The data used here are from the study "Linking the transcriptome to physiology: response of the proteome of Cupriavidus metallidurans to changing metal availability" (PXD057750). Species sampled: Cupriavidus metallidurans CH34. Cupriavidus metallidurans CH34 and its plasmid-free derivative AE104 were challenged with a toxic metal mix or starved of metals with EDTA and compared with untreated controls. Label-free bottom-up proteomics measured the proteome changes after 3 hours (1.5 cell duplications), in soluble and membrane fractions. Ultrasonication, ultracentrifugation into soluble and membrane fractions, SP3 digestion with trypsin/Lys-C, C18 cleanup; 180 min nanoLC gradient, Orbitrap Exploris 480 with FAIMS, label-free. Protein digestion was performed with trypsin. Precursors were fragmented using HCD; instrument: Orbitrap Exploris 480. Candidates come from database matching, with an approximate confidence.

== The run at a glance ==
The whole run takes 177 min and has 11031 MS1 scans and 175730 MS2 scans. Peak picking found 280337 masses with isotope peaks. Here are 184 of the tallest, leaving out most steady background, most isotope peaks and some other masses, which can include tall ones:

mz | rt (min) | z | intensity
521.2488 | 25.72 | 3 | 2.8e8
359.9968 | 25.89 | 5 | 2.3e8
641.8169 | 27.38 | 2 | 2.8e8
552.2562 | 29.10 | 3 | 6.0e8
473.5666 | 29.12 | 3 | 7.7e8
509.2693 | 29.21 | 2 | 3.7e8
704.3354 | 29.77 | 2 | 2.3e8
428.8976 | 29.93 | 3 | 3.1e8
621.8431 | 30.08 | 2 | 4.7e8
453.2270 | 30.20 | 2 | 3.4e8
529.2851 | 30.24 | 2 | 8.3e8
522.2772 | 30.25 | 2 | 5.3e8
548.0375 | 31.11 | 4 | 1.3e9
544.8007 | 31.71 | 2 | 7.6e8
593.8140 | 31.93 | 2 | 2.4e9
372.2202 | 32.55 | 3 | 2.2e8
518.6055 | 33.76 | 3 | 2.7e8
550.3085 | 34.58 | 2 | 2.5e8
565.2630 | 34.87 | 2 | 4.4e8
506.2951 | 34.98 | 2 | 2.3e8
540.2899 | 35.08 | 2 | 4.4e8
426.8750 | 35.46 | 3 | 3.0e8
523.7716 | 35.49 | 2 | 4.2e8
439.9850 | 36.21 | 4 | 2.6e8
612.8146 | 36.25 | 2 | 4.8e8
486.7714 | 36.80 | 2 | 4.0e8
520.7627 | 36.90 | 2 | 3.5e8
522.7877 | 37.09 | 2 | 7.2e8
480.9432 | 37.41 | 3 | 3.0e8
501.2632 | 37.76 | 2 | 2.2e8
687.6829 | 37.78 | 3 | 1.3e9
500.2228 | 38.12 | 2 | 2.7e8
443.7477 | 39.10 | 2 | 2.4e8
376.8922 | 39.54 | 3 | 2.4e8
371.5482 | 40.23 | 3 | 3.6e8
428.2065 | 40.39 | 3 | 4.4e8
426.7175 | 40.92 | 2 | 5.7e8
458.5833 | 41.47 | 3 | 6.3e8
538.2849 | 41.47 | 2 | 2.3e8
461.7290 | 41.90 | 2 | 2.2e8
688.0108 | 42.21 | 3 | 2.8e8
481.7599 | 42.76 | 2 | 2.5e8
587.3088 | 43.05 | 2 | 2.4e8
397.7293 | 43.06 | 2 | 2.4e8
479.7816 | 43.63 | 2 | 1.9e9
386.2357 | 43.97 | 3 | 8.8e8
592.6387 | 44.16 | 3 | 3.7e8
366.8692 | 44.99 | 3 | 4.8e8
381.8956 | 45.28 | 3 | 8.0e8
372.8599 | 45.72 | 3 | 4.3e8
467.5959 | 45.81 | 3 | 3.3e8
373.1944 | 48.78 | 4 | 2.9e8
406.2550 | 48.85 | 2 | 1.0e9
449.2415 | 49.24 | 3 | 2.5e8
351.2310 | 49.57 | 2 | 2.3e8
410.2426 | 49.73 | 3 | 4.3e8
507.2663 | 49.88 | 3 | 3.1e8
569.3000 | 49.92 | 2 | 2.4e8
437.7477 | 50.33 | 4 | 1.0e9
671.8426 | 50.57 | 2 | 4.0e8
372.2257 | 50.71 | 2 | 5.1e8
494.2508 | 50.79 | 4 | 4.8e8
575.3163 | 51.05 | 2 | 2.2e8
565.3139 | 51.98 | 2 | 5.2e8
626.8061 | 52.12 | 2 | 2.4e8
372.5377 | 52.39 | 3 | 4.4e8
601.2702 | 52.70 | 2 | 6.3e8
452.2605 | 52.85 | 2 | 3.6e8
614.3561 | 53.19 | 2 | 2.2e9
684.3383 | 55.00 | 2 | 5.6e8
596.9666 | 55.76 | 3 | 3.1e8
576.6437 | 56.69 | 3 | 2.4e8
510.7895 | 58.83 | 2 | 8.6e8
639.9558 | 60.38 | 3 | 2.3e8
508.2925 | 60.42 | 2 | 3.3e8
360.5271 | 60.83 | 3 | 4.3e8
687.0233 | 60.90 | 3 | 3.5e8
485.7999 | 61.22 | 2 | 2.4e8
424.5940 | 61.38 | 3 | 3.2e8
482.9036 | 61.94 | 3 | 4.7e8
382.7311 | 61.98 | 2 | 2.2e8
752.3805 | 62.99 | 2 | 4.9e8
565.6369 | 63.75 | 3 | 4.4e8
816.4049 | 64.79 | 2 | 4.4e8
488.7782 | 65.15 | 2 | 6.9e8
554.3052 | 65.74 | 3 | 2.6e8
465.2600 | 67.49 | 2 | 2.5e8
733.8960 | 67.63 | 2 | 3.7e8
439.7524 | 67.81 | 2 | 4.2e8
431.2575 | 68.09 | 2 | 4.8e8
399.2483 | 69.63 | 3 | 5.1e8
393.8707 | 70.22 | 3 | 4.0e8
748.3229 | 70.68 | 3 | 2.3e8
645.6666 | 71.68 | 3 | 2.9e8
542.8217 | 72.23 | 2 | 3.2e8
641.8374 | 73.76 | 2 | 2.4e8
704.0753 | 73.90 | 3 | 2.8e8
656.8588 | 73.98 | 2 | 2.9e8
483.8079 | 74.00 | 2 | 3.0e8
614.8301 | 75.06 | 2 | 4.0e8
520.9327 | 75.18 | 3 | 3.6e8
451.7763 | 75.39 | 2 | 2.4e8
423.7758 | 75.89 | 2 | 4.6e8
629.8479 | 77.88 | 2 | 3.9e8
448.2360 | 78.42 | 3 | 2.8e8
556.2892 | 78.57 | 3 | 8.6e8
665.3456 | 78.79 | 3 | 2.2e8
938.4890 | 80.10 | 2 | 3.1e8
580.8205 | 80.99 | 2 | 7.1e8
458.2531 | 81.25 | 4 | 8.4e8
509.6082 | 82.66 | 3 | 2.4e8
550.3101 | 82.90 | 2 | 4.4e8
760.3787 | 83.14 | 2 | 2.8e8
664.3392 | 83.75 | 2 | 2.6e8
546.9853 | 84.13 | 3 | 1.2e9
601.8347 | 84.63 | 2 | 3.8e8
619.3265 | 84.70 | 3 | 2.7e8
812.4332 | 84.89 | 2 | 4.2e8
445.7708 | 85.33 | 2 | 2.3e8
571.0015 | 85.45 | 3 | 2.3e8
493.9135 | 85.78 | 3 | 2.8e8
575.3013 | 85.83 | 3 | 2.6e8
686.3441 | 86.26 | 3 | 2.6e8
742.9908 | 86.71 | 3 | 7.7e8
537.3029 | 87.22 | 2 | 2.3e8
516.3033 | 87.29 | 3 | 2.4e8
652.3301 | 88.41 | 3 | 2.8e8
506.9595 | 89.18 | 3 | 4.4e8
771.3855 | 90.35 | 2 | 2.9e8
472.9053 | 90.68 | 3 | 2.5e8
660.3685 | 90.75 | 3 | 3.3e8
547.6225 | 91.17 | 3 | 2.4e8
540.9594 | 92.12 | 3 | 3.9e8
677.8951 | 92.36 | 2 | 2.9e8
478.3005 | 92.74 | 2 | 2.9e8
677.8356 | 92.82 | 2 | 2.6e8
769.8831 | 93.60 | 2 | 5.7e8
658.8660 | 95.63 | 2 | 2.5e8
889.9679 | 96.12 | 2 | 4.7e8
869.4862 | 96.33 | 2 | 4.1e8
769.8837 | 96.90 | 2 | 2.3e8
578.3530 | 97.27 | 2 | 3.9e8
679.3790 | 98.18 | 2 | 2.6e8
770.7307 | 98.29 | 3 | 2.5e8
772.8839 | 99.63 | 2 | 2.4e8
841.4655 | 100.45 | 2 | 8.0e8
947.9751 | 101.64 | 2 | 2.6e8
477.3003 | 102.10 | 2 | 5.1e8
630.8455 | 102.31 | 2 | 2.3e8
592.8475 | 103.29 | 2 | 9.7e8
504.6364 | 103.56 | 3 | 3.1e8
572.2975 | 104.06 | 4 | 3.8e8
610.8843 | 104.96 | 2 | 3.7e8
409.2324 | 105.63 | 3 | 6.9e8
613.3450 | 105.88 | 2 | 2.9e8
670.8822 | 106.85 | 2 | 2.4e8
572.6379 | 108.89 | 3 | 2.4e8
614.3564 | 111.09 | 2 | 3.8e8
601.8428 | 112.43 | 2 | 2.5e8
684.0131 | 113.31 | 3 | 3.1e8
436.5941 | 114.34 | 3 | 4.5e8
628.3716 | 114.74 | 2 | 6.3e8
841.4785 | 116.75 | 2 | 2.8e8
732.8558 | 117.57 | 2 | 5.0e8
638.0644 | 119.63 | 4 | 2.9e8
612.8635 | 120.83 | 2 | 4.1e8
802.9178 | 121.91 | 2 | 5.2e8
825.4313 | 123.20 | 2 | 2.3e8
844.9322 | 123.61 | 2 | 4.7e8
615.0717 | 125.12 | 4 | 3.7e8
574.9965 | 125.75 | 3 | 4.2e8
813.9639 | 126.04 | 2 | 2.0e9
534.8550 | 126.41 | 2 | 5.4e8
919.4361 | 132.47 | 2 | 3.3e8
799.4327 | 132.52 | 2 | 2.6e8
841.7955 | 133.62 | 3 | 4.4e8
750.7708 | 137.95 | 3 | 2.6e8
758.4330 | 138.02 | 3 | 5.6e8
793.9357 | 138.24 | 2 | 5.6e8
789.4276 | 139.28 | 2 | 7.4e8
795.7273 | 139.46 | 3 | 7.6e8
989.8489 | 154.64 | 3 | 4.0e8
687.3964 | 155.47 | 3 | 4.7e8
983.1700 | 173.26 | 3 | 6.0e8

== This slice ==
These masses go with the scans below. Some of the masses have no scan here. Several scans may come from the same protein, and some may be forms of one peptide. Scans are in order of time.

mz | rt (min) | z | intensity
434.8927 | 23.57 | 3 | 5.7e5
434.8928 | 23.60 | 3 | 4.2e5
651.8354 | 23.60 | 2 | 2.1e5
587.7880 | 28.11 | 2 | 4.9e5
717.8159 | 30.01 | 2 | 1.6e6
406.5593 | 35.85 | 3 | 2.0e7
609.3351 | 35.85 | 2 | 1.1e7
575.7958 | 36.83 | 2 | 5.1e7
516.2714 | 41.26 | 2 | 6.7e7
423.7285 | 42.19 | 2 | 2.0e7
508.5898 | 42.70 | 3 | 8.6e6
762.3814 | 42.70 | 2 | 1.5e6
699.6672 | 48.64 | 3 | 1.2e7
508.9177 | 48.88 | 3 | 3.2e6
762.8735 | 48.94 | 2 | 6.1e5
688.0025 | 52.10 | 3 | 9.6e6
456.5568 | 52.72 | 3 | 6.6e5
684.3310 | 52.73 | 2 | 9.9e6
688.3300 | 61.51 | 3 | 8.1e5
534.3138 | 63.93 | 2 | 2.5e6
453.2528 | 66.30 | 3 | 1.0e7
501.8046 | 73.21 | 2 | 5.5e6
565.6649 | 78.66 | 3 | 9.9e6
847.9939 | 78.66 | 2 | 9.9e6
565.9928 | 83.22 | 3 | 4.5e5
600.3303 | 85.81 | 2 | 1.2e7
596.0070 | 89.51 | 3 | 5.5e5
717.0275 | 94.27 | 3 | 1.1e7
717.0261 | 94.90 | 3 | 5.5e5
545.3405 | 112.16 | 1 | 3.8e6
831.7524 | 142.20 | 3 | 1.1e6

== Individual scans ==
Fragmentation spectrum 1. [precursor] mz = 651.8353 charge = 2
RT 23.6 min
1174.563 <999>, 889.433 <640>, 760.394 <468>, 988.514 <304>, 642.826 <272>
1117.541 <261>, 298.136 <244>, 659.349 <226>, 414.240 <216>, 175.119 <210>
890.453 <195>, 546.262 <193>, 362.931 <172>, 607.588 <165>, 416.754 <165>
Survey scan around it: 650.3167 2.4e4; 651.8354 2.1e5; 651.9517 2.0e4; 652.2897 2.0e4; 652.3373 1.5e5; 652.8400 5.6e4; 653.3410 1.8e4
Fragment annotation:
y1 +R	175.119
y4 +EQN	546.262
y5 +I	659.349
y6 +T	760.394
y7 +E	889.433
y8 +V	988.514
y9 +E	1117.541
y10 +G	1174.563
b4	414.240
b3-NH3	298.136
p-H2O++	642.826
Peptide call: KGEVETIEQNR (99%)
Source protein: Peptidase required for the maturation and secretion of the antibiotic peptide MccB17 (pmbA, Q1LK79)

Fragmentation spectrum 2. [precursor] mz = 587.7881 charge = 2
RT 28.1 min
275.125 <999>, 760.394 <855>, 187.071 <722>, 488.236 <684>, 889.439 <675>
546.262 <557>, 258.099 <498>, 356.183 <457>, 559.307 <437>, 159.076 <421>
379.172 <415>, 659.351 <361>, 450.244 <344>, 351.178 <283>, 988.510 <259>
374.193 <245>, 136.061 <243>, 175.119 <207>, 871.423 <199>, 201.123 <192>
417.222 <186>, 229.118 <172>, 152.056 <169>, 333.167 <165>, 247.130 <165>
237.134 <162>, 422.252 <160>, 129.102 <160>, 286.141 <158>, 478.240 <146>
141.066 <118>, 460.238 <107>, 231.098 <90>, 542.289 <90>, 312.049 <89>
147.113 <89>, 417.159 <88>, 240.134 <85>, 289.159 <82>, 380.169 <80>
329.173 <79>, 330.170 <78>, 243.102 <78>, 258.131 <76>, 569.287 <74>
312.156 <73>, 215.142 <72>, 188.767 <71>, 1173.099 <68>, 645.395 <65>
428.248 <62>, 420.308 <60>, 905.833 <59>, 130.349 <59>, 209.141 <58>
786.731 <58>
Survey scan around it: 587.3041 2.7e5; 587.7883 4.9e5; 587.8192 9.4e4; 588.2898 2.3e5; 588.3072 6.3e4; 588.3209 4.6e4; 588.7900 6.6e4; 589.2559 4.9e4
Relative to scan 1, the neutral mass is about 128.09 Da lighter. The peaks in common include scan 1's y1, y4, y5, y6, y7 and y8. Moved by the same mass: scan 1's b4 to 286.141 (b3 here).
Fragment annotation:
y1 +R	175.119
y2 +N	289.159
y3 +Q	417.222
y4 +E	546.262
y5 +I	659.351
y6 +T	760.394
y7 +E	889.439
y8 +V	988.510
b2 +GE	187.071
b3 +V	286.141
y7-H2O	871.423
a2	159.076
Peptide call: GEVETIEQNR (99%)
Source protein: Peptidase required for the maturation and secretion of the antibiotic peptide MccB17 (pmbA, Q1LK79)

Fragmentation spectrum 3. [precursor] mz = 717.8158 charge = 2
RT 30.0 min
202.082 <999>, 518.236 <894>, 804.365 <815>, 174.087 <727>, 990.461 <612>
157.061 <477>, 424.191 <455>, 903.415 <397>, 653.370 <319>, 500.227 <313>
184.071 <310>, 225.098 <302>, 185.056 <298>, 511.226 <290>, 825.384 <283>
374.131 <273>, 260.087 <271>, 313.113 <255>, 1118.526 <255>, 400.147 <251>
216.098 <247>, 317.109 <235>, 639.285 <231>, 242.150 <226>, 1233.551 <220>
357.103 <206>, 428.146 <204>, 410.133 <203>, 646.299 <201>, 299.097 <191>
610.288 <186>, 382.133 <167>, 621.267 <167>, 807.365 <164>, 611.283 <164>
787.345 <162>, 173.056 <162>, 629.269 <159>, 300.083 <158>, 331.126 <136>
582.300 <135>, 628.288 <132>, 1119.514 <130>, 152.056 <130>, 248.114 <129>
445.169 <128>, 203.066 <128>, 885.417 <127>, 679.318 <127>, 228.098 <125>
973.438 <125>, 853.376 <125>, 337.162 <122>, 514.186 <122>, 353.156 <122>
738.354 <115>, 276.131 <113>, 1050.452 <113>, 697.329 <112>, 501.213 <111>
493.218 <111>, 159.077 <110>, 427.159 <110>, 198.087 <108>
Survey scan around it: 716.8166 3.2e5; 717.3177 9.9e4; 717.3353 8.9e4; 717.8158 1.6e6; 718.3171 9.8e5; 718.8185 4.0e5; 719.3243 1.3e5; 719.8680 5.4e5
Fragment annotation:
y4	518.236
y5 +Q	646.299
y7 +SA	804.365
y9 +SV	990.461
y11 +GA	1118.526
y12 +D	1233.551
b2 +NS	202.082
b3 +D	317.109
b4 +G	374.131
b5 +A	445.169
y4-H2O	500.227
y4-NH3	501.213
y5-H2O	628.288
y5-NH3	629.269
y7-NH3	787.345
y8-H2O	885.417
y9-NH3	973.438
b2-H2O	184.071
b2-NH3	185.056
b3-H2O	299.097
b3-NH3	300.083
b4-NH3	357.103
b5-H2O	427.159
b5-NH3	428.146
b6-H2O	514.186
a2	174.087
int(AS)	159.077
int(DG)	173.056
int(SQ-H2O)	198.087
int(SD)	203.066
int(SQ)	216.098
int(HS)	225.098
int(SDG)	260.087
int(SDGA)	331.126
int(AQH)	337.162
int(QHS)	353.156
int(SAQH)	424.191
Peptide call: NSDGASVSAQHSQF (99%)
Source protein: Peptidase required for the maturation and secretion of the antibiotic peptide MccB17 (pmbA, Q1LK79)

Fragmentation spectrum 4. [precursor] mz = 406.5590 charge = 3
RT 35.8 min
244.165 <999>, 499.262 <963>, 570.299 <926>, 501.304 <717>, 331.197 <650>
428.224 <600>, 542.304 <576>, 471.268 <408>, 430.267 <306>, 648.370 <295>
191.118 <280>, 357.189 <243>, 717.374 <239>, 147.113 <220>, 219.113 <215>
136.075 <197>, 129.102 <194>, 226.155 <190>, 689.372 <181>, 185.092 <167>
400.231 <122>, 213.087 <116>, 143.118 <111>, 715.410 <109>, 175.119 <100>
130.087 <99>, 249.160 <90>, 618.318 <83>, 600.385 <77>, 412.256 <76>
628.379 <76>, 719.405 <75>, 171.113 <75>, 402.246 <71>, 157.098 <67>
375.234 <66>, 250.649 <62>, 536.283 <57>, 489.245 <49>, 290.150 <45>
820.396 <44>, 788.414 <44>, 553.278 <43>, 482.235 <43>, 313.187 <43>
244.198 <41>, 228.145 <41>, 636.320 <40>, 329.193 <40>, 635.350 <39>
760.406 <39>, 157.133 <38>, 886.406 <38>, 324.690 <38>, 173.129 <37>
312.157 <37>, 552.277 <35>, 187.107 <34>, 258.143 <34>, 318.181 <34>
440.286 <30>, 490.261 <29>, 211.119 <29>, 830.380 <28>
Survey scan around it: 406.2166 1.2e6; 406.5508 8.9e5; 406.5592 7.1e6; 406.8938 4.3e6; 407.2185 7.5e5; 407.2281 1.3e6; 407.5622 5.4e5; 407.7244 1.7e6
Fragment annotation:
y1 +K	147.113
y2 +P	244.165
y3 +S	331.197
y4 +V	430.267
y5 +A	501.304
y6 +F	648.370
y6++	324.690
y7 +A	719.405
b2 +RA	228.145
b3 +E	357.189
b4 +A	428.224
b5 +A	499.262
b6 +A	570.299
b7 +F	717.374
b8 +A	788.414
b11++ +VSP	536.283
y1-H2O	129.102
y1-NH3	130.087
y2-H2O	226.155
y3-H2O	313.187
y3-H2O++	157.098
y4-H2O	412.256
b2-NH3	211.119
b5-NH3	482.235
b6-NH3	553.278
a3	329.193
a4	400.231
a5	471.268
a6	542.304
a7	689.372
a8	760.406
int(AV-CO)	143.118
int(AV)	171.113
int(SP)	185.092
int(VS)	187.107
int(AF-CO)	191.118
int(AF)	219.113
int(AVS)	258.143
int(AAF)	290.150
int(FAV)	318.181
Peptide call: RAEAAAFAVSPK (99%)
Source protein: Peptidase required for the maturation and secretion of the antibiotic peptide MccB17 (pmbA, Q1LK79)

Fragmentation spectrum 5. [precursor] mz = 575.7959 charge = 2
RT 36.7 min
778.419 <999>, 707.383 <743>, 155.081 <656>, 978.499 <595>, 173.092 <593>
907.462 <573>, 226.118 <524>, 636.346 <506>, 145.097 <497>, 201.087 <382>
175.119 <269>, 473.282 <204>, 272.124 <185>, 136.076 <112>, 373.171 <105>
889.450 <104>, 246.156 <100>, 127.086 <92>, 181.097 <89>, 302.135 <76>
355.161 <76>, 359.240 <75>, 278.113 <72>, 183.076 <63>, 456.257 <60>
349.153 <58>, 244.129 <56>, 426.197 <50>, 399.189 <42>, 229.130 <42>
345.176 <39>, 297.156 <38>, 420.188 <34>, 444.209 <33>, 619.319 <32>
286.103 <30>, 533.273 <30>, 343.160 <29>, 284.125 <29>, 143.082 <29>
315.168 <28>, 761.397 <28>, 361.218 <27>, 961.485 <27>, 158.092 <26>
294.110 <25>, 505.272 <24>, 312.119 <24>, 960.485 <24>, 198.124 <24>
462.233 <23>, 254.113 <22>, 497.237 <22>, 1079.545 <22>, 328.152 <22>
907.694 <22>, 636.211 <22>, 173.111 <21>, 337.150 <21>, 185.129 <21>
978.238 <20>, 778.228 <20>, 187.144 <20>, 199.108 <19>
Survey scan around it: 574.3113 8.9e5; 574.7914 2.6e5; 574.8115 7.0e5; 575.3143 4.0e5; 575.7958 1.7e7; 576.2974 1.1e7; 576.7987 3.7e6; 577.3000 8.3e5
Fragment annotation:
y1 +R	175.119
y2 +A	246.156
y3 +I	359.240
y4 +N	473.282
y5 +Y	636.346
y6 +A	707.383
y7 +A	778.419
y8 +E	907.462
y9 +A	978.499
y10 +T	1079.545
b2 +AT	173.092
b3 +A	244.129
b4 +E	373.171
b5 +A	444.209
y1-NH3	158.092
y2-NH3	229.130
y4-NH3	456.257
y5-NH3	619.319
y7-NH3	761.397
y8-H2O	889.450
y9-H2O	960.485
b2-H2O	155.081
b3-H2O	226.118
b4-H2O	355.161
b5-H2O	426.197
b6-H2O	497.237
a2	145.097
a4	345.176
int(AA)	143.082
int(AE-H2O)	183.076
int(IA)	185.129
int(AE)	201.087
int(AEA-H2O)	254.113
int(AEA)	272.124
int(YN)	278.113
int(TAE-H2O)	284.125
int(TAE)	302.135
int(AEAA)	343.160
int(AYN)	349.153
int(AAYN)	420.188
int(AYNI)	462.233
imm Y	136.076
y9-H2O isotope	961.485
Peptide call: ATAEAAYNIAR (99%)
Source protein: Peptidase required for the maturation and secretion of the antibiotic peptide MccB17 (pmbA, Q1LK79)

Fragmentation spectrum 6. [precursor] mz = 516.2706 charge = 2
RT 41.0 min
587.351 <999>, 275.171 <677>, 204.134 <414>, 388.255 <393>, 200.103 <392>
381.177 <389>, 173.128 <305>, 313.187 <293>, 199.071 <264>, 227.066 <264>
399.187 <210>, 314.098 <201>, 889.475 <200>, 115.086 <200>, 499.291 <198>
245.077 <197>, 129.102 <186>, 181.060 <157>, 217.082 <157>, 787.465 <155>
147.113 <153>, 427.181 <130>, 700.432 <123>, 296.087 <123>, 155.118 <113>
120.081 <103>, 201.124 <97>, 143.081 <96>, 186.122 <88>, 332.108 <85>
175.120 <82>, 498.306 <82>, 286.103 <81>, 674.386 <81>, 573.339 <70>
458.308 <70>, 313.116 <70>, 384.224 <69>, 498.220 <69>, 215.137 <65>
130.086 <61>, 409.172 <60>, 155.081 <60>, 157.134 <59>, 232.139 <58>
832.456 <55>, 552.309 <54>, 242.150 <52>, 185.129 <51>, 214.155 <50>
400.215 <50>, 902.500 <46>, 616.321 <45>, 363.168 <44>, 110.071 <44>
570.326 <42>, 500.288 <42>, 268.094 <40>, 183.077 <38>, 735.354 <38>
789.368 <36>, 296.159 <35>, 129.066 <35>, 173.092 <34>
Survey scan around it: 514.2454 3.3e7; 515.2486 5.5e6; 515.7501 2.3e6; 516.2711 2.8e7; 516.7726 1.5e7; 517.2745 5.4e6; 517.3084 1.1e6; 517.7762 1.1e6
Fragment annotation:
y1 +K	147.113
y2 +G	204.134
y3 +A	275.171
y4 +I	388.255
y6 +AQ	587.351
y7 +I	700.432
y8 +S	787.465
y9 +D	902.500
b2 +ED	245.077
b3 +S	332.108
y1-H2O	129.102
y1-NH3	130.086
y2-H2O	186.122
y5-NH3	499.291
y6-NH3	570.326
b2-H2O	227.066
b3-H2O	314.098
b4-H2O	427.181
b5-H2O	498.220
a2	217.082
int(AG)	129.066
int(IA-CO)	157.134
int(SI-CO)	173.128
int(IA)	185.129
int(AQ)	200.103
int(SI)	201.124
int(QI-CO)	214.155
int(QI)	242.150
int(IAQ)	313.187
int(AQIA)	384.224
Peptide call: EDSIAQIAGK (99%)
Source protein: 2-ketoacid reductase (ycdW, Q1LS72)

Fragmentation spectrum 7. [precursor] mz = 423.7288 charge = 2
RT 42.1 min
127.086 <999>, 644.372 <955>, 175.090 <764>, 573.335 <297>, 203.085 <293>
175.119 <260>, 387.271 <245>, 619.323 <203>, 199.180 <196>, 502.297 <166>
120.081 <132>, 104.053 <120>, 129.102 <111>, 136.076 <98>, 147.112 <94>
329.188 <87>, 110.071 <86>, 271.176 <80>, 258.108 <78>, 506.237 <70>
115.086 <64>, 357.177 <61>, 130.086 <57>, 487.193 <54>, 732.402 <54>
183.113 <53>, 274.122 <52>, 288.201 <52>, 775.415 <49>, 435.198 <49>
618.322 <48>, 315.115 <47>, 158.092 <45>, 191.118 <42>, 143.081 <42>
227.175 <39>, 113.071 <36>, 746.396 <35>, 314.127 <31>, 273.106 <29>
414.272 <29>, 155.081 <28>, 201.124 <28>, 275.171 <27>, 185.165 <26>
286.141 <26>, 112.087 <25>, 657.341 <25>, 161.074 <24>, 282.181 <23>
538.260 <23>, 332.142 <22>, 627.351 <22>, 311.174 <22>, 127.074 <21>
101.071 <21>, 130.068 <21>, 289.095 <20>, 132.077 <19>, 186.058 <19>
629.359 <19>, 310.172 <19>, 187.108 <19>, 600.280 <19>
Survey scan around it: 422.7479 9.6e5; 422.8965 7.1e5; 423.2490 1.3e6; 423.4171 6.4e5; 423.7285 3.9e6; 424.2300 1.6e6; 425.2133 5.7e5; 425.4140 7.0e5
Fragment annotation:
y1 +R	175.119
y2 +L	288.201
y3 +V	387.271
y4 +D	502.297
y5 +A	573.335
y6 +A	644.372
y7 +M	775.415
b2 +AM	203.085
b3 +A	274.122
y1-NH3	158.092
y2-NH3	271.176
y6-NH3	627.351
a2	175.090
int(AA-CO)	115.086
int(AA)	143.081
int(AAD)	258.108
int(ADV)	286.141
int(AADV)	357.177
imm M	104.053
imm R-NH3	112.087
Peptide call: AMAADVLR (99%)
Source protein: Peptidase required for the maturation and secretion of the antibiotic peptide MccB17 (pmbA, Q1LK79)

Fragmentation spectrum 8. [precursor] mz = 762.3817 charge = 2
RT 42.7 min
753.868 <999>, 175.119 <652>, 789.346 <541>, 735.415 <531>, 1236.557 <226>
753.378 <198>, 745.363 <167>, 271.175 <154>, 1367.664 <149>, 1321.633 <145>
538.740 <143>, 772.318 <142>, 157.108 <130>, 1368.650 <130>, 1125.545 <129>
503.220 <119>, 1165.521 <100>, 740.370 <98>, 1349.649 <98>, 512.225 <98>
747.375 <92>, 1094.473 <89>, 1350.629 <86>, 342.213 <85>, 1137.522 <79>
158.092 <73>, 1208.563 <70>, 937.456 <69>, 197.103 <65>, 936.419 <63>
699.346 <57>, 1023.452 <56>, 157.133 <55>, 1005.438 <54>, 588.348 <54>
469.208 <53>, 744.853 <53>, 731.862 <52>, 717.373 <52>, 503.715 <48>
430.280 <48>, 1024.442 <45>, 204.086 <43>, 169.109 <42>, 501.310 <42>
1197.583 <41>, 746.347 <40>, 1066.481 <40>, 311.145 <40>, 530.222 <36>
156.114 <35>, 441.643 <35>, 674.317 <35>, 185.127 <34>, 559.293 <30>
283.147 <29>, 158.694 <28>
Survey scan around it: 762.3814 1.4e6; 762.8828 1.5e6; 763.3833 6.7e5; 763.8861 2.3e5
Fragment annotation:
y1 +R	175.119
y4 +AAL	430.280
y5 +A	501.310
y6 +S	588.348
y7 +F	735.415
y9 +SD	937.456
y11 +ST	1125.545
y14 +GNA	1367.664
b7	674.317
b8 +D	789.346
b9 +F	936.419
b10 +S	1023.452
b10++	512.225
b11 +A	1094.473
b12 +A	1165.521
b13 +A	1236.557
b14 +L	1349.649
y1-H2O	157.108
y1-NH3	158.092
y2-NH3	271.175
y3-NH3	342.213
y14-NH3	1350.629
b2-NH3	197.103
b3-NH3	311.145
b5-NH3	469.208
b8-NH3	772.318
b10-H2O	1005.438
b10-H2O++	503.220
b10-NH3++	503.715
b11-H2O++	538.740
a12	1137.522
a13	1208.563
p-H2O++	753.378
p-NH3++	753.868
int(AL-CO)	157.133
int(AL)	185.127
Peptide call: RGNASTSDFSAAALR (99%)
Source protein: Peptidase required for the maturation and secretion of the antibiotic peptide MccB17 (pmbA, Q1LK79)

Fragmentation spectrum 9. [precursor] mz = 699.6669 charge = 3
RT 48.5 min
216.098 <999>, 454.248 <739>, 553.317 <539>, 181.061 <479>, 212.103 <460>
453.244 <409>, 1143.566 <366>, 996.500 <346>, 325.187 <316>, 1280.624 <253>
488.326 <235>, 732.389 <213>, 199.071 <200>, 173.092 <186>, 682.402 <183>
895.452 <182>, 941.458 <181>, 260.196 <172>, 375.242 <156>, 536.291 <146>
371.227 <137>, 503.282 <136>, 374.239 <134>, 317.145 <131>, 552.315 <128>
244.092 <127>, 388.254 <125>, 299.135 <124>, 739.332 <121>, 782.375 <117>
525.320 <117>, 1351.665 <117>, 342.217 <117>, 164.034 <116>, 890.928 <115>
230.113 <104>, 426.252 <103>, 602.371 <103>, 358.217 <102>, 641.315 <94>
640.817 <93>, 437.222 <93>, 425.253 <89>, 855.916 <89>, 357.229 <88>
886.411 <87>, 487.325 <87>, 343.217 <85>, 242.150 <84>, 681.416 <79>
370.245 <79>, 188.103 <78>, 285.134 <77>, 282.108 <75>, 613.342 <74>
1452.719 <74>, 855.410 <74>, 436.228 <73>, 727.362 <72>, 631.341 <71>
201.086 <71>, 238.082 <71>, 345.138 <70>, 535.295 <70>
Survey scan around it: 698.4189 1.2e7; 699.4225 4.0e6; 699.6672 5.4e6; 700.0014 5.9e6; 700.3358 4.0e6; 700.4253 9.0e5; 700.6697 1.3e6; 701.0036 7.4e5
Fragment annotation:
y2 +LK	260.196
y3 +Q	388.254
y4 +D	503.282
y5 +Q	631.341
y6 +T	732.389
y7 +Y	895.452
y8 +T	996.500
y9 +F	1143.566
y10 +H	1280.624
y10++	640.817
y11 +A	1351.665
y12 +T	1452.719
y14++ +EQ	855.410
y15++ +A	890.928
y16++ +T	941.458
b2 +SQ	216.098
b3 +T	317.145
y3-H2O	370.245
y3-NH3	371.227
y13-NH3++	782.375
b2-NH3	199.071
b3-H2O	299.135
a2	188.103
int(TQD)	345.138
y10++ isotope	641.315
y14++ isotope	855.916
Peptide call: SQTAEQTAHFTYTQDQLK (99%)
Source protein: Peptidase required for the maturation and secretion of the antibiotic peptide MccB17 (pmbA, Q1LK79)

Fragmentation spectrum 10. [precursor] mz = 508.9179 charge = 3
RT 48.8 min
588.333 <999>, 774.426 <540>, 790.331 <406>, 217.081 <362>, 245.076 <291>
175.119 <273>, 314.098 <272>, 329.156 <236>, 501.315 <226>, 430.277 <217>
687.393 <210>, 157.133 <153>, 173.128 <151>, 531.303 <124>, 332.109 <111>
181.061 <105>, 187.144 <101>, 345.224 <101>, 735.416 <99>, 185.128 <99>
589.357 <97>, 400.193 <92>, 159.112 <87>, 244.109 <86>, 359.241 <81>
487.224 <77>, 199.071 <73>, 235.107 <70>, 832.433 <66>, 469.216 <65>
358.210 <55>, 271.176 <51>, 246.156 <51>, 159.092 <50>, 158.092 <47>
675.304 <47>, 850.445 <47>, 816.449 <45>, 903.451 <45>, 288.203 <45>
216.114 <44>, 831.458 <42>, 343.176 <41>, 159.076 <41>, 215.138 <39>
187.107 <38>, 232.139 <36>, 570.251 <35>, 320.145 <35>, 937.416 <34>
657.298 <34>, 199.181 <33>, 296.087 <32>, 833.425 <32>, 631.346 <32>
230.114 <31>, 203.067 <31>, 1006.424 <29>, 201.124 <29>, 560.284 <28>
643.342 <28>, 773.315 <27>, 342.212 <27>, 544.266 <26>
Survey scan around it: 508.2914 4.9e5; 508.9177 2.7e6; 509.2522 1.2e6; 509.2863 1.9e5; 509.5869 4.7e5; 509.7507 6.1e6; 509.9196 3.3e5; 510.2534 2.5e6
Relative to scan 8, this peptide measures about 0.98 Da heavier. Recurring here: that scan's y1, y4, y5 and y7. Moved by the same mass: scan 8's b7 to 675.304, b8 to 790.331.
Fragment annotation:
y1 +R	175.119
y2 +L	288.203
y3 +A	359.241
y4 +A	430.277
y5 +A	501.315
y7 +FS	735.416
y8 +D	850.445
b3 +RGN(deam)	329.156
b4 +A	400.193
b5 +S	487.224
b7 +TS	675.304
b8 +D	790.331
y1-NH3	158.092
y2-NH3	271.176
y3-NH3	342.212
y8-H2O	832.433
b5-H2O	469.216
b7-H2O	657.298
b10-H2O	1006.424
int(SAA)	230.114
Peptide call: RGN(deam)ASTSDFSAAALR (90%)
Source protein: Peptidase required for the maturation and secretion of the antibiotic peptide MccB17 (pmbA, Q1LK79)

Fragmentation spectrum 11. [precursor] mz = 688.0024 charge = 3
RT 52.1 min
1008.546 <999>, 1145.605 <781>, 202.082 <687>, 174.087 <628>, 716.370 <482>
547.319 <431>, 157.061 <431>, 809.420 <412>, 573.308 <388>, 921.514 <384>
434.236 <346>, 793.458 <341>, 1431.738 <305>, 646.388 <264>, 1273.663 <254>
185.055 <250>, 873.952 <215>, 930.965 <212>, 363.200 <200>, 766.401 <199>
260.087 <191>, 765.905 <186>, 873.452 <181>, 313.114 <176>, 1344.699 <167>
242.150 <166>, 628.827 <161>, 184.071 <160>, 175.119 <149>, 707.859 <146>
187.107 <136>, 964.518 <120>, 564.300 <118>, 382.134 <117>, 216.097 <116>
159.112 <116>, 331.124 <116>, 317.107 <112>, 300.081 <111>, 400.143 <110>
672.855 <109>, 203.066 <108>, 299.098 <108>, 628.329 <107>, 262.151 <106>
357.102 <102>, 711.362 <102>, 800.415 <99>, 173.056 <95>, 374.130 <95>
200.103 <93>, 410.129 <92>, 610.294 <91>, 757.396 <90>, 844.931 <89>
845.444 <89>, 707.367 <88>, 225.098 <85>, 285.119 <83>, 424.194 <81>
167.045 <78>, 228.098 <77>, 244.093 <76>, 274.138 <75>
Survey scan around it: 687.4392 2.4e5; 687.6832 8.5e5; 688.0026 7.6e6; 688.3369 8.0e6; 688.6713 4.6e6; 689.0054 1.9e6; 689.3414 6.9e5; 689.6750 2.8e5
Relative to scan 3, the neutral mass is about 627.37 Da heavier. Recurring here: that scan's b2, b3 and b4. Moved by the same mass: that scan's y4 to 1145.605 (y10 here), y5 to 1273.663 (y11 here), y7 to 1431.738 (y13 here).
Fragment annotation:
y1 +R	175.119
y2 +S	262.151
y3 +T	363.200
y4 +A	434.236
y5 +L	547.319
y6 +V	646.388
y7 +F	793.458
y8 +Q	921.514
y9 +S	1008.546
y10 +H	1145.605
y10++	573.308
y11 +Q	1273.663
y12 +A	1344.699
y12++	672.855
y13 +S	1431.738
y13++	716.370
y14++ +V	765.905
y15++ +S	809.420
y16++ +A	844.931
y17++ +G	873.452
y18++ +D	930.965
b2 +NS	202.082
b3 +D	317.107
b4 +G	374.130
y10-H2O++	564.300
y11-H2O++	628.329
y11-NH3++	628.827
y13-H2O++	707.367
y13-NH3++	707.859
y14-NH3++	757.396
y15-H2O++	800.415
b2-H2O	184.071
b2-NH3	185.055
b3-H2O	299.098
b3-NH3	300.081
b4-NH3	357.102
a2	174.087
int(SV-CO)	159.112
int(DG)	173.056
int(SV)	187.107
int(AQ)	200.103
int(SD)	203.066
int(SQ)	216.097
int(HS)	225.098
int(DGA)	244.093
int(SDG)	260.087
int(SVS)	274.138
int(SDGA)	331.124
int(SAQH)	424.194
y14++ isotope	766.401
y17++ isotope	873.952
Peptide call: NSDGASVSAQHSQFVLATSR (99%)
Source protein: Peptidase required for the maturation and secretion of the antibiotic peptide MccB17 (pmbA, Q1LK79)

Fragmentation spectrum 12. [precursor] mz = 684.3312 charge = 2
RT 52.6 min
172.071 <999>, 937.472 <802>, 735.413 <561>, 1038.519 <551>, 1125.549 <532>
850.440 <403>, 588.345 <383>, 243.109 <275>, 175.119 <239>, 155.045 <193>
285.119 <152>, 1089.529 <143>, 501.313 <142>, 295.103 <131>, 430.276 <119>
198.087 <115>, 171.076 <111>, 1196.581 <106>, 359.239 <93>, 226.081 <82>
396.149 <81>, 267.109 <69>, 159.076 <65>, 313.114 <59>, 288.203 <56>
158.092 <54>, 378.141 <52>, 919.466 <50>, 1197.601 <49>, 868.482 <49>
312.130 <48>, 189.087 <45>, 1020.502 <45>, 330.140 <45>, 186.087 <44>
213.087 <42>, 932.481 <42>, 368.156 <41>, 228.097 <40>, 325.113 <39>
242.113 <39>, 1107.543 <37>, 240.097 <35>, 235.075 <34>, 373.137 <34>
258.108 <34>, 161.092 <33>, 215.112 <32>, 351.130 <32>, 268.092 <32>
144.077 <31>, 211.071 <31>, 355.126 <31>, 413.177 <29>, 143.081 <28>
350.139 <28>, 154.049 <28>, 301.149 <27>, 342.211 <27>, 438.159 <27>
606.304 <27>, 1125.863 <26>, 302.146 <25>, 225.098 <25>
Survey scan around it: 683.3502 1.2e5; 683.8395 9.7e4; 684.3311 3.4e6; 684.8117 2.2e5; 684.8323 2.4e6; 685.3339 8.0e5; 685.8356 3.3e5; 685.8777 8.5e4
Relative to scan 8, the neutral mass is about 156.10 Da lighter. Shared peaks include that scan's y1, y4, y5, y6, y7, y9 and y11.
Fragment annotation:
y1 +R	175.119
y2 +L	288.203
y3 +A	359.239
y4 +A	430.276
y5 +A	501.313
y6 +S	588.345
y7 +F	735.413
y8 +D	850.440
y9 +S	937.472
y10 +T	1038.519
y11 +S	1125.549
y12 +A	1196.581
b2 +GN	172.071
b3 +A	243.109
b4 +S	330.140
y1-NH3	158.092
y3-NH3	342.211
y9-H2O	919.466
y10-H2O	1020.502
y11-H2O	1107.543
b2-NH3	155.045
b3-H2O	225.098
b3-NH3	226.081
b4-H2O	312.130
b4-NH3	313.114
b5-H2O	413.177
a2	144.077
a3	215.112
a4	302.146
int(AA)	143.081
int(AS)	159.076
int(ST-CO)	161.092
int(ST-H2O)	171.076
int(NA)	186.087
int(ST)	189.087
int(SAAA)	301.149
Peptide call: GNASTSDFSAAALR (99%)
Source protein: Peptidase required for the maturation and secretion of the antibiotic peptide MccB17 (pmbA, Q1LK79)

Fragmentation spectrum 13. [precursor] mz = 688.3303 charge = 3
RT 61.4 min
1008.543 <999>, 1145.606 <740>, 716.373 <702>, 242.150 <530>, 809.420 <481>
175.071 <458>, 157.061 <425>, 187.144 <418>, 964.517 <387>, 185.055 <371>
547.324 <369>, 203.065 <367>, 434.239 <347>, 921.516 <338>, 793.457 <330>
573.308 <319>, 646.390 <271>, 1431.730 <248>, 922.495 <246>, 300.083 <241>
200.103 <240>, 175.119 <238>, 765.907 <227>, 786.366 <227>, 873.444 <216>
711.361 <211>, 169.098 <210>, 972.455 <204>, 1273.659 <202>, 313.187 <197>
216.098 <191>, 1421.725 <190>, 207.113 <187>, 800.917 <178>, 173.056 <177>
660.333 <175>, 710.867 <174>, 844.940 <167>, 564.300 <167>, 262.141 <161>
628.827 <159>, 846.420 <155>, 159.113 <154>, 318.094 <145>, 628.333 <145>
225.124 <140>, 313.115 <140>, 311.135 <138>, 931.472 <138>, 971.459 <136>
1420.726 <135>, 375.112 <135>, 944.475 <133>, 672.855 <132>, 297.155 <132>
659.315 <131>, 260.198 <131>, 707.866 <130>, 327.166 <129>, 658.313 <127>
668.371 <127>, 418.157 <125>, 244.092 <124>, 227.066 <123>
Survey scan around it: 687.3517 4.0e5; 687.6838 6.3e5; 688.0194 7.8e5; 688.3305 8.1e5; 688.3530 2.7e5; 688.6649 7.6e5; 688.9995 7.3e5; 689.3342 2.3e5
Compared with scan 11, this peptide measures about 0.98 Da heavier. Shared peaks include scan 11's y11, y12++, y13, y13++, y14++, y15++, y16++ and y17++. Moved by the same mass: scan 11's b2 to 203.065, b3 to 318.094, b4 to 375.112.
Fragment annotation:
y1 +R	175.119
y4 +ATS	434.239
y5 +L	547.324
y6 +V	646.390
y7 +F	793.457
y8 +Q	921.516
y9 +S	1008.543
y10 +H	1145.606
y10++	573.308
y11 +Q	1273.659
y12++ +A	672.855
y13 +S	1431.730
y13++	716.373
y14++ +V	765.907
y15++ +S	809.420
y16++ +A	844.940
y17++ +G	873.444
b2 +N(deam)S	203.065
b3 +D	318.094
b4 +G	375.112
y10-H2O++	564.300
y11-H2O++	628.333
y11-NH3++	628.827
y13-NH3++	707.866
y15-NH3++	800.917
b2-H2O	185.055
b3-H2O	300.083
a2	175.071
int(DG)	173.056
int(AQ)	200.103
int(SQ)	216.098
int(DGA)	244.092
Peptide call: N(deam)SDGASVSAQHSQFVLATSR (95%)
Source protein: Peptidase required for the maturation and secretion of the antibiotic peptide MccB17 (pmbA, Q1LK79)

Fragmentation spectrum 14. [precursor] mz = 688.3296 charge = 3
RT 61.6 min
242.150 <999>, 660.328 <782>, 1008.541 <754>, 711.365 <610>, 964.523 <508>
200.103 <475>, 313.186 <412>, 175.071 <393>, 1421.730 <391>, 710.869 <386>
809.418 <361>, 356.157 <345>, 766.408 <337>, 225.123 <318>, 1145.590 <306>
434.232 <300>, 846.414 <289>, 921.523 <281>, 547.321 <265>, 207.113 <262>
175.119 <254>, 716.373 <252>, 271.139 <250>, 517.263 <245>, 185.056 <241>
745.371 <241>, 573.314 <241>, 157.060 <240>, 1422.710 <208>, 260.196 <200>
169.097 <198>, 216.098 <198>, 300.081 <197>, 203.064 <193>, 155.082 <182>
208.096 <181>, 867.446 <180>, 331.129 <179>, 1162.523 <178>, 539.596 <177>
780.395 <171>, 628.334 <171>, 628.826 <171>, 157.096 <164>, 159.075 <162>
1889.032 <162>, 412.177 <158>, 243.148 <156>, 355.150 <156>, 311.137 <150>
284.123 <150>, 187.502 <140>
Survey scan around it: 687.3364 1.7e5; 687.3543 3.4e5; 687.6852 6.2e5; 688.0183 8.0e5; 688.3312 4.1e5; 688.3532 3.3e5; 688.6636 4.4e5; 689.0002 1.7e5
Same precursor as scan 13 and at about the same time. Shared peaks include that scan's y4, y5, y8, y9, y10, y10++, y13++ and y15++.
Fragment annotation:
y1 +R	175.119
y4 +ATS	434.232
y5 +L	547.321
y8 +QFV	921.523
y9 +S	1008.541
y10 +H	1145.590
y10++	573.314
y13++ +SAQ	716.373
y15++ +SV	809.418
b2 +N(deam)S	203.064
y11-H2O++	628.334
y11-NH3++	628.826
b2-H2O	185.056
b3-H2O	300.081
a2	175.071
int(GAS)	216.098
Peptide call: N(deam)SDGASVSAQHSQFVLATSR (90%)
Source protein: Peptidase required for the maturation and secretion of the antibiotic peptide MccB17 (pmbA, Q1LK79)

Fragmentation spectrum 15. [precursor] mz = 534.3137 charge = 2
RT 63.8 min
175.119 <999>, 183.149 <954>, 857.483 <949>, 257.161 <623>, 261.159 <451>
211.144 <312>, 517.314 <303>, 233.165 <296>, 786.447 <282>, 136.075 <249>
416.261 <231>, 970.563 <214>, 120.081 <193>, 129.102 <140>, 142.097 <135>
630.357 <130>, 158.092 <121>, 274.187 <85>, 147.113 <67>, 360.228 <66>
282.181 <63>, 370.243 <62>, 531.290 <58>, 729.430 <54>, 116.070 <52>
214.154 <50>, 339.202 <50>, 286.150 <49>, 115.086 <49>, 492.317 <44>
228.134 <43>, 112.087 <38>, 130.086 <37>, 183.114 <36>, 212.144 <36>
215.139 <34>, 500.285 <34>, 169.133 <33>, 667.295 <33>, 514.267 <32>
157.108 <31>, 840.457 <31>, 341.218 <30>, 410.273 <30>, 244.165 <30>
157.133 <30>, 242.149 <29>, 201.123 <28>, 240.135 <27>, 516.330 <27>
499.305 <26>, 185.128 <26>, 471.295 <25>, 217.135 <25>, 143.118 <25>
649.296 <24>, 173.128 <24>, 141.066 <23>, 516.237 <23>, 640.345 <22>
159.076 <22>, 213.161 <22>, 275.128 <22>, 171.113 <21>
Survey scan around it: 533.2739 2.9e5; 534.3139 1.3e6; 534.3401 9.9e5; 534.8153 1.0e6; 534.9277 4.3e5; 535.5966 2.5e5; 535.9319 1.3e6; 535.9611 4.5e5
Fragment annotation:
y1 +R	175.119
y3 +LQ	416.261
y4 +D	531.290
y5 +V	630.357
y6 +V	729.430
y7 +G	786.447
y8 +A	857.483
y9 +I	970.563
b2 +PI	211.144
b3 +A	282.181
b4 +G	339.202
y1-H2O	157.108
y1-NH3	158.092
y2-NH3	286.150
y8-NH3	840.457
a2	183.149
int(IA-CO)	157.133
int(IA)	185.128
int(LQ-CO)	214.154
int(AGV)	228.134
int(LQ)	242.149
int(IAGV)	341.218
imm R-NH3	112.087
b2 isotope	212.144
Peptide call: PIAGVVDLQR (99%)
Source protein: 2-ketoacid reductase (ycdW, Q1LS72)

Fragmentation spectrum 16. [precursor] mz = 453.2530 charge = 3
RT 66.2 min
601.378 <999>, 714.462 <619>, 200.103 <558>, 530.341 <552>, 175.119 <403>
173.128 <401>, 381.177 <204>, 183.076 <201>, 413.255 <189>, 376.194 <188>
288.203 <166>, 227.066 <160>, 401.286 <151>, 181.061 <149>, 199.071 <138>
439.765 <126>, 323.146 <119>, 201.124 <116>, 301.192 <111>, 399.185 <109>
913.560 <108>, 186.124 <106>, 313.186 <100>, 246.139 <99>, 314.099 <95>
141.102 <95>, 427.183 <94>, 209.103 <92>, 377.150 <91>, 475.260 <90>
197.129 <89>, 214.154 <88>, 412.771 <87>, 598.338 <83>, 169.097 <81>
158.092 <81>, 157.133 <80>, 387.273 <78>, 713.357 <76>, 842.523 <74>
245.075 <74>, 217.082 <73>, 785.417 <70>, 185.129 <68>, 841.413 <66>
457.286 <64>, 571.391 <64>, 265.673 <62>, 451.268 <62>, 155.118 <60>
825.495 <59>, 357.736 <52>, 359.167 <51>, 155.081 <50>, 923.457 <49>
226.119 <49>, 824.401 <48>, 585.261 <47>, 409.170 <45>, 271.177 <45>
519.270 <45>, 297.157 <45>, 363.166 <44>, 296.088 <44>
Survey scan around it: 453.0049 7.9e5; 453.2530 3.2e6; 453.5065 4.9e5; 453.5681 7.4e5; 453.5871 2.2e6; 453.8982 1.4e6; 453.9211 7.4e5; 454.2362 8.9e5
Relative to scan 6, the neutral mass is about 326.21 Da heavier. The peaks in common include scan 6's b2. Moved by the same mass: scan 6's y2 to 530.341 (y4 here), y3 to 601.378 (y5 here), y4 to 714.462 (y6 here), y6 to 913.560 (y8 here).
Fragment annotation:
y1 +R	175.119
y2 +I	288.203
y4 +GK(cam)	530.341
y4++	265.673
y5 +A	601.378
y5++	301.192
y6 +I	714.462
y6++	357.736
y7 +Q	842.523
y8 +A	913.560
y8++	457.286
b2 +ED	245.075
y1-NH3	158.092
y2-NH3	271.177
y7-NH3	825.495
y7-NH3++	413.255
b2-H2O	227.066
b3-H2O	314.099
b4-H2O	427.183
a2	217.082
int(IA-CO)	157.133
int(SI-CO)	173.128
int(IA)	185.129
int(AQ)	200.103
int(SI)	201.124
int(IAQ)	313.186
Peptide call: EDSIAQIAGK(cam)IR (75%)
Source protein: 2-ketoacid reductase (ycdW, Q1LS72), if the peptide is right

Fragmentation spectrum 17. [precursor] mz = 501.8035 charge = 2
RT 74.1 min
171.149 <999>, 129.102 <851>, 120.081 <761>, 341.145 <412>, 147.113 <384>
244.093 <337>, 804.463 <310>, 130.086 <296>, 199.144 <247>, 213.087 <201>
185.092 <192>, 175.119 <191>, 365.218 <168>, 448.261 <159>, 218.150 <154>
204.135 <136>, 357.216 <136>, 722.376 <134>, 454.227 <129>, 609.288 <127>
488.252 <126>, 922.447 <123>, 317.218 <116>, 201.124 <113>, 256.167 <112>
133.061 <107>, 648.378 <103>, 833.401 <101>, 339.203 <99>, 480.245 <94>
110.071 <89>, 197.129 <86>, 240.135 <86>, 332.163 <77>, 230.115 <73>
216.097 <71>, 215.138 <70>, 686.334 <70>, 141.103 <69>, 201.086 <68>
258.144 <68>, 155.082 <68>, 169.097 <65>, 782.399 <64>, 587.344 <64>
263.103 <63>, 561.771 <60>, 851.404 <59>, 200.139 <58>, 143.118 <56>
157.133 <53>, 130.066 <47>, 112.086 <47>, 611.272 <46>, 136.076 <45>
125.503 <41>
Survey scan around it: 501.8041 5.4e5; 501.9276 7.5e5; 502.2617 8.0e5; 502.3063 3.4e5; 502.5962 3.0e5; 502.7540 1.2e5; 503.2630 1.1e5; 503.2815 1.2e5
Fragment annotation:
y1 +K	147.113
y2 +G	204.135
y3 +I	317.218
y4 +M	448.261
y6 +TV	648.378
y8 +GV	804.463
b2 +VV	199.144
b3 +G	256.167
y1-H2O	129.102
y1-NH3	130.086
y7-H2O++	365.218
a2	171.149
int(GVT-H2O)	240.135
int(GVT)	258.144
int(TVM)	332.163
int(VGVT)	357.216
Peptide call: VVGVTVMIGK (99%)
Source protein: Peptidase required for the maturation and secretion of the antibiotic peptide MccB17 (pmbA, Q1LK79)

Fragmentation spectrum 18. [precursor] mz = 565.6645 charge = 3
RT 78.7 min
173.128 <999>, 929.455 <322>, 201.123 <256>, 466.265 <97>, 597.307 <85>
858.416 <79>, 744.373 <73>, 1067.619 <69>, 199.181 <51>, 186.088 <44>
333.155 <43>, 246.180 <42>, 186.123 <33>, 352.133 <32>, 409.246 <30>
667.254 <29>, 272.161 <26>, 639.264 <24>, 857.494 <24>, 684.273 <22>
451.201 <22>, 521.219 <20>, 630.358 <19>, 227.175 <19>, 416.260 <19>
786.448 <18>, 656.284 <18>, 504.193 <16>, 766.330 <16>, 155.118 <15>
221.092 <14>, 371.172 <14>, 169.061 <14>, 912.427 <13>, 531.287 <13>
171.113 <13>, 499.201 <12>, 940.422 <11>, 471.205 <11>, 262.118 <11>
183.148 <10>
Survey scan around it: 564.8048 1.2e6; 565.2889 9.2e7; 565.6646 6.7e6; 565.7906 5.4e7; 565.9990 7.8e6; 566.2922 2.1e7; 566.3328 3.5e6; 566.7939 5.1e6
Relative to scan 15, this peptide measures about 627.36 Da heavier. Recurring here: scan 15's y3, y4, y5, y7 and y8.
Fragment annotation:
y3 +LQR	416.260
y4 +D	531.287
y5 +V	630.358
y7 +GV	786.448
y8 +A	857.494
y10 +PI	1067.619
b2 +LL	227.175
a2	199.181
Peptide call: LLESGKPIAGVVDLQR (90%)
Source protein: 2-ketoacid reductase (ycdW, Q1LS72)
Apparently also in the isolation window: TVANFMGYVK, 2+, precursor 565.29. Ions: b2 201.123, y2 246.180, b3 272.161, y3 409.246, y4 466.265, y5 597.307, y6 744.373, y7 858.416, y8 929.455

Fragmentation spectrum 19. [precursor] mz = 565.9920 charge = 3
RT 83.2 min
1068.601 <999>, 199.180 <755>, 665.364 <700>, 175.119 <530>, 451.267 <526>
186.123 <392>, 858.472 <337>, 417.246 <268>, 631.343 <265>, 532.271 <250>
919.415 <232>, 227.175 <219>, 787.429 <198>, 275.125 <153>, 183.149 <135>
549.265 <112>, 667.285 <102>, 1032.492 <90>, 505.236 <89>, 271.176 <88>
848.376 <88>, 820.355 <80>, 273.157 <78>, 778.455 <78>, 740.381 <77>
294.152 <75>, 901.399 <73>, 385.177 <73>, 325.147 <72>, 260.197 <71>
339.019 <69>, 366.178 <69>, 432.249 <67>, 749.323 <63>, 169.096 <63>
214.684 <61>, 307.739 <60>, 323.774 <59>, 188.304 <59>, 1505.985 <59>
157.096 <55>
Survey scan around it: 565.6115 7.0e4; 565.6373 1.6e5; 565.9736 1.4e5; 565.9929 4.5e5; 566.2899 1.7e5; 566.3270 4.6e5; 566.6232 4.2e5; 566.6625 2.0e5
Compared with scan 18, the neutral mass is about 0.98 Da heavier. Shared peaks include that scan's b2. Moved by the same mass: scan 18's y3 to 417.246, y4 to 532.271, y5 to 631.343, y7 to 787.429, y8 to 858.472.
Fragment annotation:
y1 +R	175.119
y3 +LQ(deam)	417.246
y4 +D	532.271
y5 +V	631.343
y7 +GV	787.429
y8 +A	858.472
y10 +PI	1068.601
b2 +LL	227.175
a2	199.180
int(GV)	157.096
int(GK)	186.123
int(SGK)	273.157
Peptide call: LLESGKPIAGVVDLQ(deam)R (98%)
Source protein: 2-ketoacid reductase (ycdW, Q1LS72)

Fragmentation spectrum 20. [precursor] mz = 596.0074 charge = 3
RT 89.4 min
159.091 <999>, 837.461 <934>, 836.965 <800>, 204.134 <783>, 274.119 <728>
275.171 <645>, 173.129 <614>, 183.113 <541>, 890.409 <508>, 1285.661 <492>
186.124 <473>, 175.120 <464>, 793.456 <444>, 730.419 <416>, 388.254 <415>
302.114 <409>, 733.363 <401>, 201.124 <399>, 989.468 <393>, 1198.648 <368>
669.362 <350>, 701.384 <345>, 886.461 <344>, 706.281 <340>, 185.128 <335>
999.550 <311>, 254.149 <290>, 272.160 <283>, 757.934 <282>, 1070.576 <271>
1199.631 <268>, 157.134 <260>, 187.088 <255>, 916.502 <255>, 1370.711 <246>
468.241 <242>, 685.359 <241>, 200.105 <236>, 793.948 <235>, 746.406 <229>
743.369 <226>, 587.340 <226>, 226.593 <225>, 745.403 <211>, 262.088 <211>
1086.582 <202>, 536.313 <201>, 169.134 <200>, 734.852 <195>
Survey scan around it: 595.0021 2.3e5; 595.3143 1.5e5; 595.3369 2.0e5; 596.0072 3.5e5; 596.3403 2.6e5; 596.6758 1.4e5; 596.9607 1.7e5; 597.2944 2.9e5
Against scan 6, the neutral mass is about 754.47 Da heavier. Recurring here: scan 6's y2, y3, y4 and y6. Shifted by that mass: scan 6's b2 to 999.550 (b9 here), b3 to 1086.582 (b10 here).
Fragment annotation:
y2 +GK	204.134
y3 +A	275.171
y4 +I	388.254
y6 +AQ	587.340
y13++	701.384
y14++ +L	757.934
y15++ +A	793.456
y16++ +S	836.965
b2 +IS	201.124
b3 +A	272.160
b9	999.550
b10 +S	1086.582
y2-H2O	186.124
b2-H2O	183.113
b3-H2O	254.149
a2	173.129
y16++ isotope	837.461
Peptide call: ISALTLREDSIAQIAGK (99%)
Source protein: 2-ketoacid reductase (ycdW, Q1LS72)

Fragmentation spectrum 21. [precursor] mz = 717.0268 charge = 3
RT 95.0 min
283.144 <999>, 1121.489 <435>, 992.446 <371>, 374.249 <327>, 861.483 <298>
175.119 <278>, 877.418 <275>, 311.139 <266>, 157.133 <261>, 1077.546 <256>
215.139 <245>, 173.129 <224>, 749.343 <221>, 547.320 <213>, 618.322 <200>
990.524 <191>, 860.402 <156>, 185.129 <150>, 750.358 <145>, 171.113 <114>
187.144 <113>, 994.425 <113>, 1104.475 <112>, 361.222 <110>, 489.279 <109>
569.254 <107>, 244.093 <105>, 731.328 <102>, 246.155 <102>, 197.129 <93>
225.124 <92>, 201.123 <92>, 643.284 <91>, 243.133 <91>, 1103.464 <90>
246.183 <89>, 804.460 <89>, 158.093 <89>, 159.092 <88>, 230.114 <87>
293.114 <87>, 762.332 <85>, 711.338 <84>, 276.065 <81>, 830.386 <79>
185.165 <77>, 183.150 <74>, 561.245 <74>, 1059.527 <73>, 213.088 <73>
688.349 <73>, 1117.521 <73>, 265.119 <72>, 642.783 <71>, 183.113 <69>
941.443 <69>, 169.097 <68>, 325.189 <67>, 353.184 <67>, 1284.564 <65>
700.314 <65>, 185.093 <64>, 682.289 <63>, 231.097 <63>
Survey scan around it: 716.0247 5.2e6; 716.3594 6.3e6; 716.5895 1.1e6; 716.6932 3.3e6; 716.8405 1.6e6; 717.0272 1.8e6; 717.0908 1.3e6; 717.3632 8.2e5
Fragment annotation:
y1 +R	175.119
y3 +SV	361.222
y5 +SV	547.320
y8 +SGL	804.460
y9 +G	861.483
y10 +E	990.524
y11 +S	1077.546
b2 +EL	243.133
b9	830.386
y1-NH3	158.093
y11-H2O	1059.527
b2-H2O	225.124
b4-H2O	353.184
b6-H2O	569.254
a2	215.139
int(GAT)	230.114
Peptide call: ELGATDAATEISEGSGLSVSVR (90%)
Source protein: Peptidase required for the maturation and secretion of the antibiotic peptide MccB17 (pmbA, Q1LK79)

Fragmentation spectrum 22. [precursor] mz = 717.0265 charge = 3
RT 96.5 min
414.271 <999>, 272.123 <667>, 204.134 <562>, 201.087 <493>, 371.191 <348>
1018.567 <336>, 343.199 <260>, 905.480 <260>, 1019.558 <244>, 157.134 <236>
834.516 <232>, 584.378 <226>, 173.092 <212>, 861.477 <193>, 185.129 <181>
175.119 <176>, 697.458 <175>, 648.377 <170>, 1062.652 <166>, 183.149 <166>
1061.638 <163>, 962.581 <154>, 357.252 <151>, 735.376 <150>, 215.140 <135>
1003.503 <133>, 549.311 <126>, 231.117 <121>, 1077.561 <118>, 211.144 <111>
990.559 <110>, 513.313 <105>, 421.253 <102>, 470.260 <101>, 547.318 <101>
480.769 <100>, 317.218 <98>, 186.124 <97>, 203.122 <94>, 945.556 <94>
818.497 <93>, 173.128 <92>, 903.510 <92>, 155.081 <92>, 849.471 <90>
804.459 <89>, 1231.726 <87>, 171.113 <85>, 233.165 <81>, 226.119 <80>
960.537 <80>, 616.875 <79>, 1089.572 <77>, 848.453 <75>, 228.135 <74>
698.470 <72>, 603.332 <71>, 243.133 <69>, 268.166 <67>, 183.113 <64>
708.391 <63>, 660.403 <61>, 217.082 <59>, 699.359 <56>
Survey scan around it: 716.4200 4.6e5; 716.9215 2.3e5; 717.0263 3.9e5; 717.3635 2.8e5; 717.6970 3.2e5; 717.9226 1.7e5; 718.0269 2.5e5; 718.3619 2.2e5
Same precursor as scan 21, but 2 min later. Recurring here: scan 21's b2, y1, y5, y8, y9 and y11.
Fragment annotation:
y1 +R	175.119
y5	547.318
y6 +L	660.403
y8 +SG	804.459
y9 +G	861.477
y11 +SE	1077.561
b2 +EL	243.133
b4 +GA	371.191
a2	215.140
a4	343.199
Peptide call: ELGATDAATEISEGSGLSVSVR (90%)
Source protein: Peptidase required for the maturation and secretion of the antibiotic peptide MccB17 (pmbA, Q1LK79)

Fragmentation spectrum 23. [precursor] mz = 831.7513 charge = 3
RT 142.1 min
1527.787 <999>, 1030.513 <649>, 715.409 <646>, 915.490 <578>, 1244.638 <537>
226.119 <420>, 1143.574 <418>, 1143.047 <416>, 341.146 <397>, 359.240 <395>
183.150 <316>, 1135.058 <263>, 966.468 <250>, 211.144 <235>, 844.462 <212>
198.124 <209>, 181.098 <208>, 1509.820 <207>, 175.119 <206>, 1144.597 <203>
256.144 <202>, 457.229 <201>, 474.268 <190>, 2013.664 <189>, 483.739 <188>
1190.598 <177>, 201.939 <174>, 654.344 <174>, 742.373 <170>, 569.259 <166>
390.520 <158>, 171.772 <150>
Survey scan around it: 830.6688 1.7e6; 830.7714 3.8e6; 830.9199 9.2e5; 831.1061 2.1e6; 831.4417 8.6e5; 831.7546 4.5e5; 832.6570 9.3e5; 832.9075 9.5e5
Fragment annotation:
y1 +R	175.119
y3 +IA	359.240
y4 +D	474.268
y7 +GAI	715.409
y8 +E	844.462
y9 +A	915.490
y10 +D	1030.513
y12 +TI	1244.638
y14 +PW	1527.787
b2 +PQ	226.119
b3 +D	341.146
b5 +LD	569.259
b8 +LFH	966.468
b8++	483.739
a2	198.124
int(DLDL)	457.229
Peptide call: PQDLDLFHPWTIDAEGAIDIAR (99%)
Source protein: Peptidase required for the maturation and secretion of the antibiotic peptide MccB17 (pmbA, Q1LK79)

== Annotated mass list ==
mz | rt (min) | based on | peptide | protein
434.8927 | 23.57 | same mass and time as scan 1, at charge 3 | KGEVETIEQNR | pmbA
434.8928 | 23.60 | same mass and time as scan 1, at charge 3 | KGEVETIEQNR | pmbA
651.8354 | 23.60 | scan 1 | KGEVETIEQNR | pmbA
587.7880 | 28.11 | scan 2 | GEVETIEQNR | pmbA
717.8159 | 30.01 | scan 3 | NSDGASVSAQHSQF | pmbA
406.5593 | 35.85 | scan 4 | RAEAAAFAVSPK | pmbA
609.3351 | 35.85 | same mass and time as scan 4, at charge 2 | RAEAAAFAVSPK | pmbA
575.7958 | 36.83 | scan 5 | ATAEAAYNIAR | pmbA
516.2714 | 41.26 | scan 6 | EDSIAQIAGK | ycdW
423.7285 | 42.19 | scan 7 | AMAADVLR | pmbA
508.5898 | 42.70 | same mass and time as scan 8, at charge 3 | RGNASTSDFSAAALR | pmbA
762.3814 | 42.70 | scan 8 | RGNASTSDFSAAALR | pmbA
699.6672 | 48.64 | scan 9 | SQTAEQTAHFTYTQDQLK | pmbA
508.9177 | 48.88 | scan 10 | RGN(deam)ASTSDFSAAALR | pmbA
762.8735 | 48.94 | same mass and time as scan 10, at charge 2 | RGN(deam)ASTSDFSAAALR | pmbA
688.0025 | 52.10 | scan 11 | NSDGASVSAQHSQFVLATSR | pmbA
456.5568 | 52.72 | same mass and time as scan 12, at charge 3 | GNASTSDFSAAALR | pmbA
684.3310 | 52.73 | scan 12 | GNASTSDFSAAALR | pmbA
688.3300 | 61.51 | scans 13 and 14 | N(deam)SDGASVSAQHSQFVLATSR | pmbA
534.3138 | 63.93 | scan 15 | PIAGVVDLQR | ycdW
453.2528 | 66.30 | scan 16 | EDSIAQIAGK(cam)IR (uncertain) | ycdW, if the peptide is right
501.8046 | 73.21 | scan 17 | VVGVTVMIGK | pmbA
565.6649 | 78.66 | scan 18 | LLESGKPIAGVVDLQR | ycdW
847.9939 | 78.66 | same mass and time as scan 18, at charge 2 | LLESGKPIAGVVDLQR | ycdW
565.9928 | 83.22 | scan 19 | LLESGKPIAGVVDLQ(deam)R | ycdW
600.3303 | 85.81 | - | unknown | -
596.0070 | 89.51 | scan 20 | ISALTLREDSIAQIAGK | ycdW
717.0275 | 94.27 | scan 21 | ELGATDAATEISEGSGLSVSVR | pmbA
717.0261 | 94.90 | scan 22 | ELGATDAATEISEGSGLSVSVR | pmbA
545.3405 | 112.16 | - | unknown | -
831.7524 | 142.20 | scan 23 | PQDLDLFHPWTIDAEGAIDIAR | pmbA

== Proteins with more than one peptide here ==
- Scans 1, 2, 3, 4, 5, 7, 8, 9, 10, 11, 12, 13, 14, 17, 21, 22 and 23: 13 peptides of Peptidase required for the maturation and secretion of the antibiotic peptide MccB17 (pmbA, Q1LK79). These scans cover residues 2-27, 31-63, 66-75, 77-102, 122-155 and 158-177 of its 455 residues.
- Scans 6, 15, 18, 19 and 20: 4 peptides of 2-ketoacid reductase (ycdW, Q1LS72). These scans cover residues 277-293 and 296-311 of its 313 residues. Scan 16 may belong here too.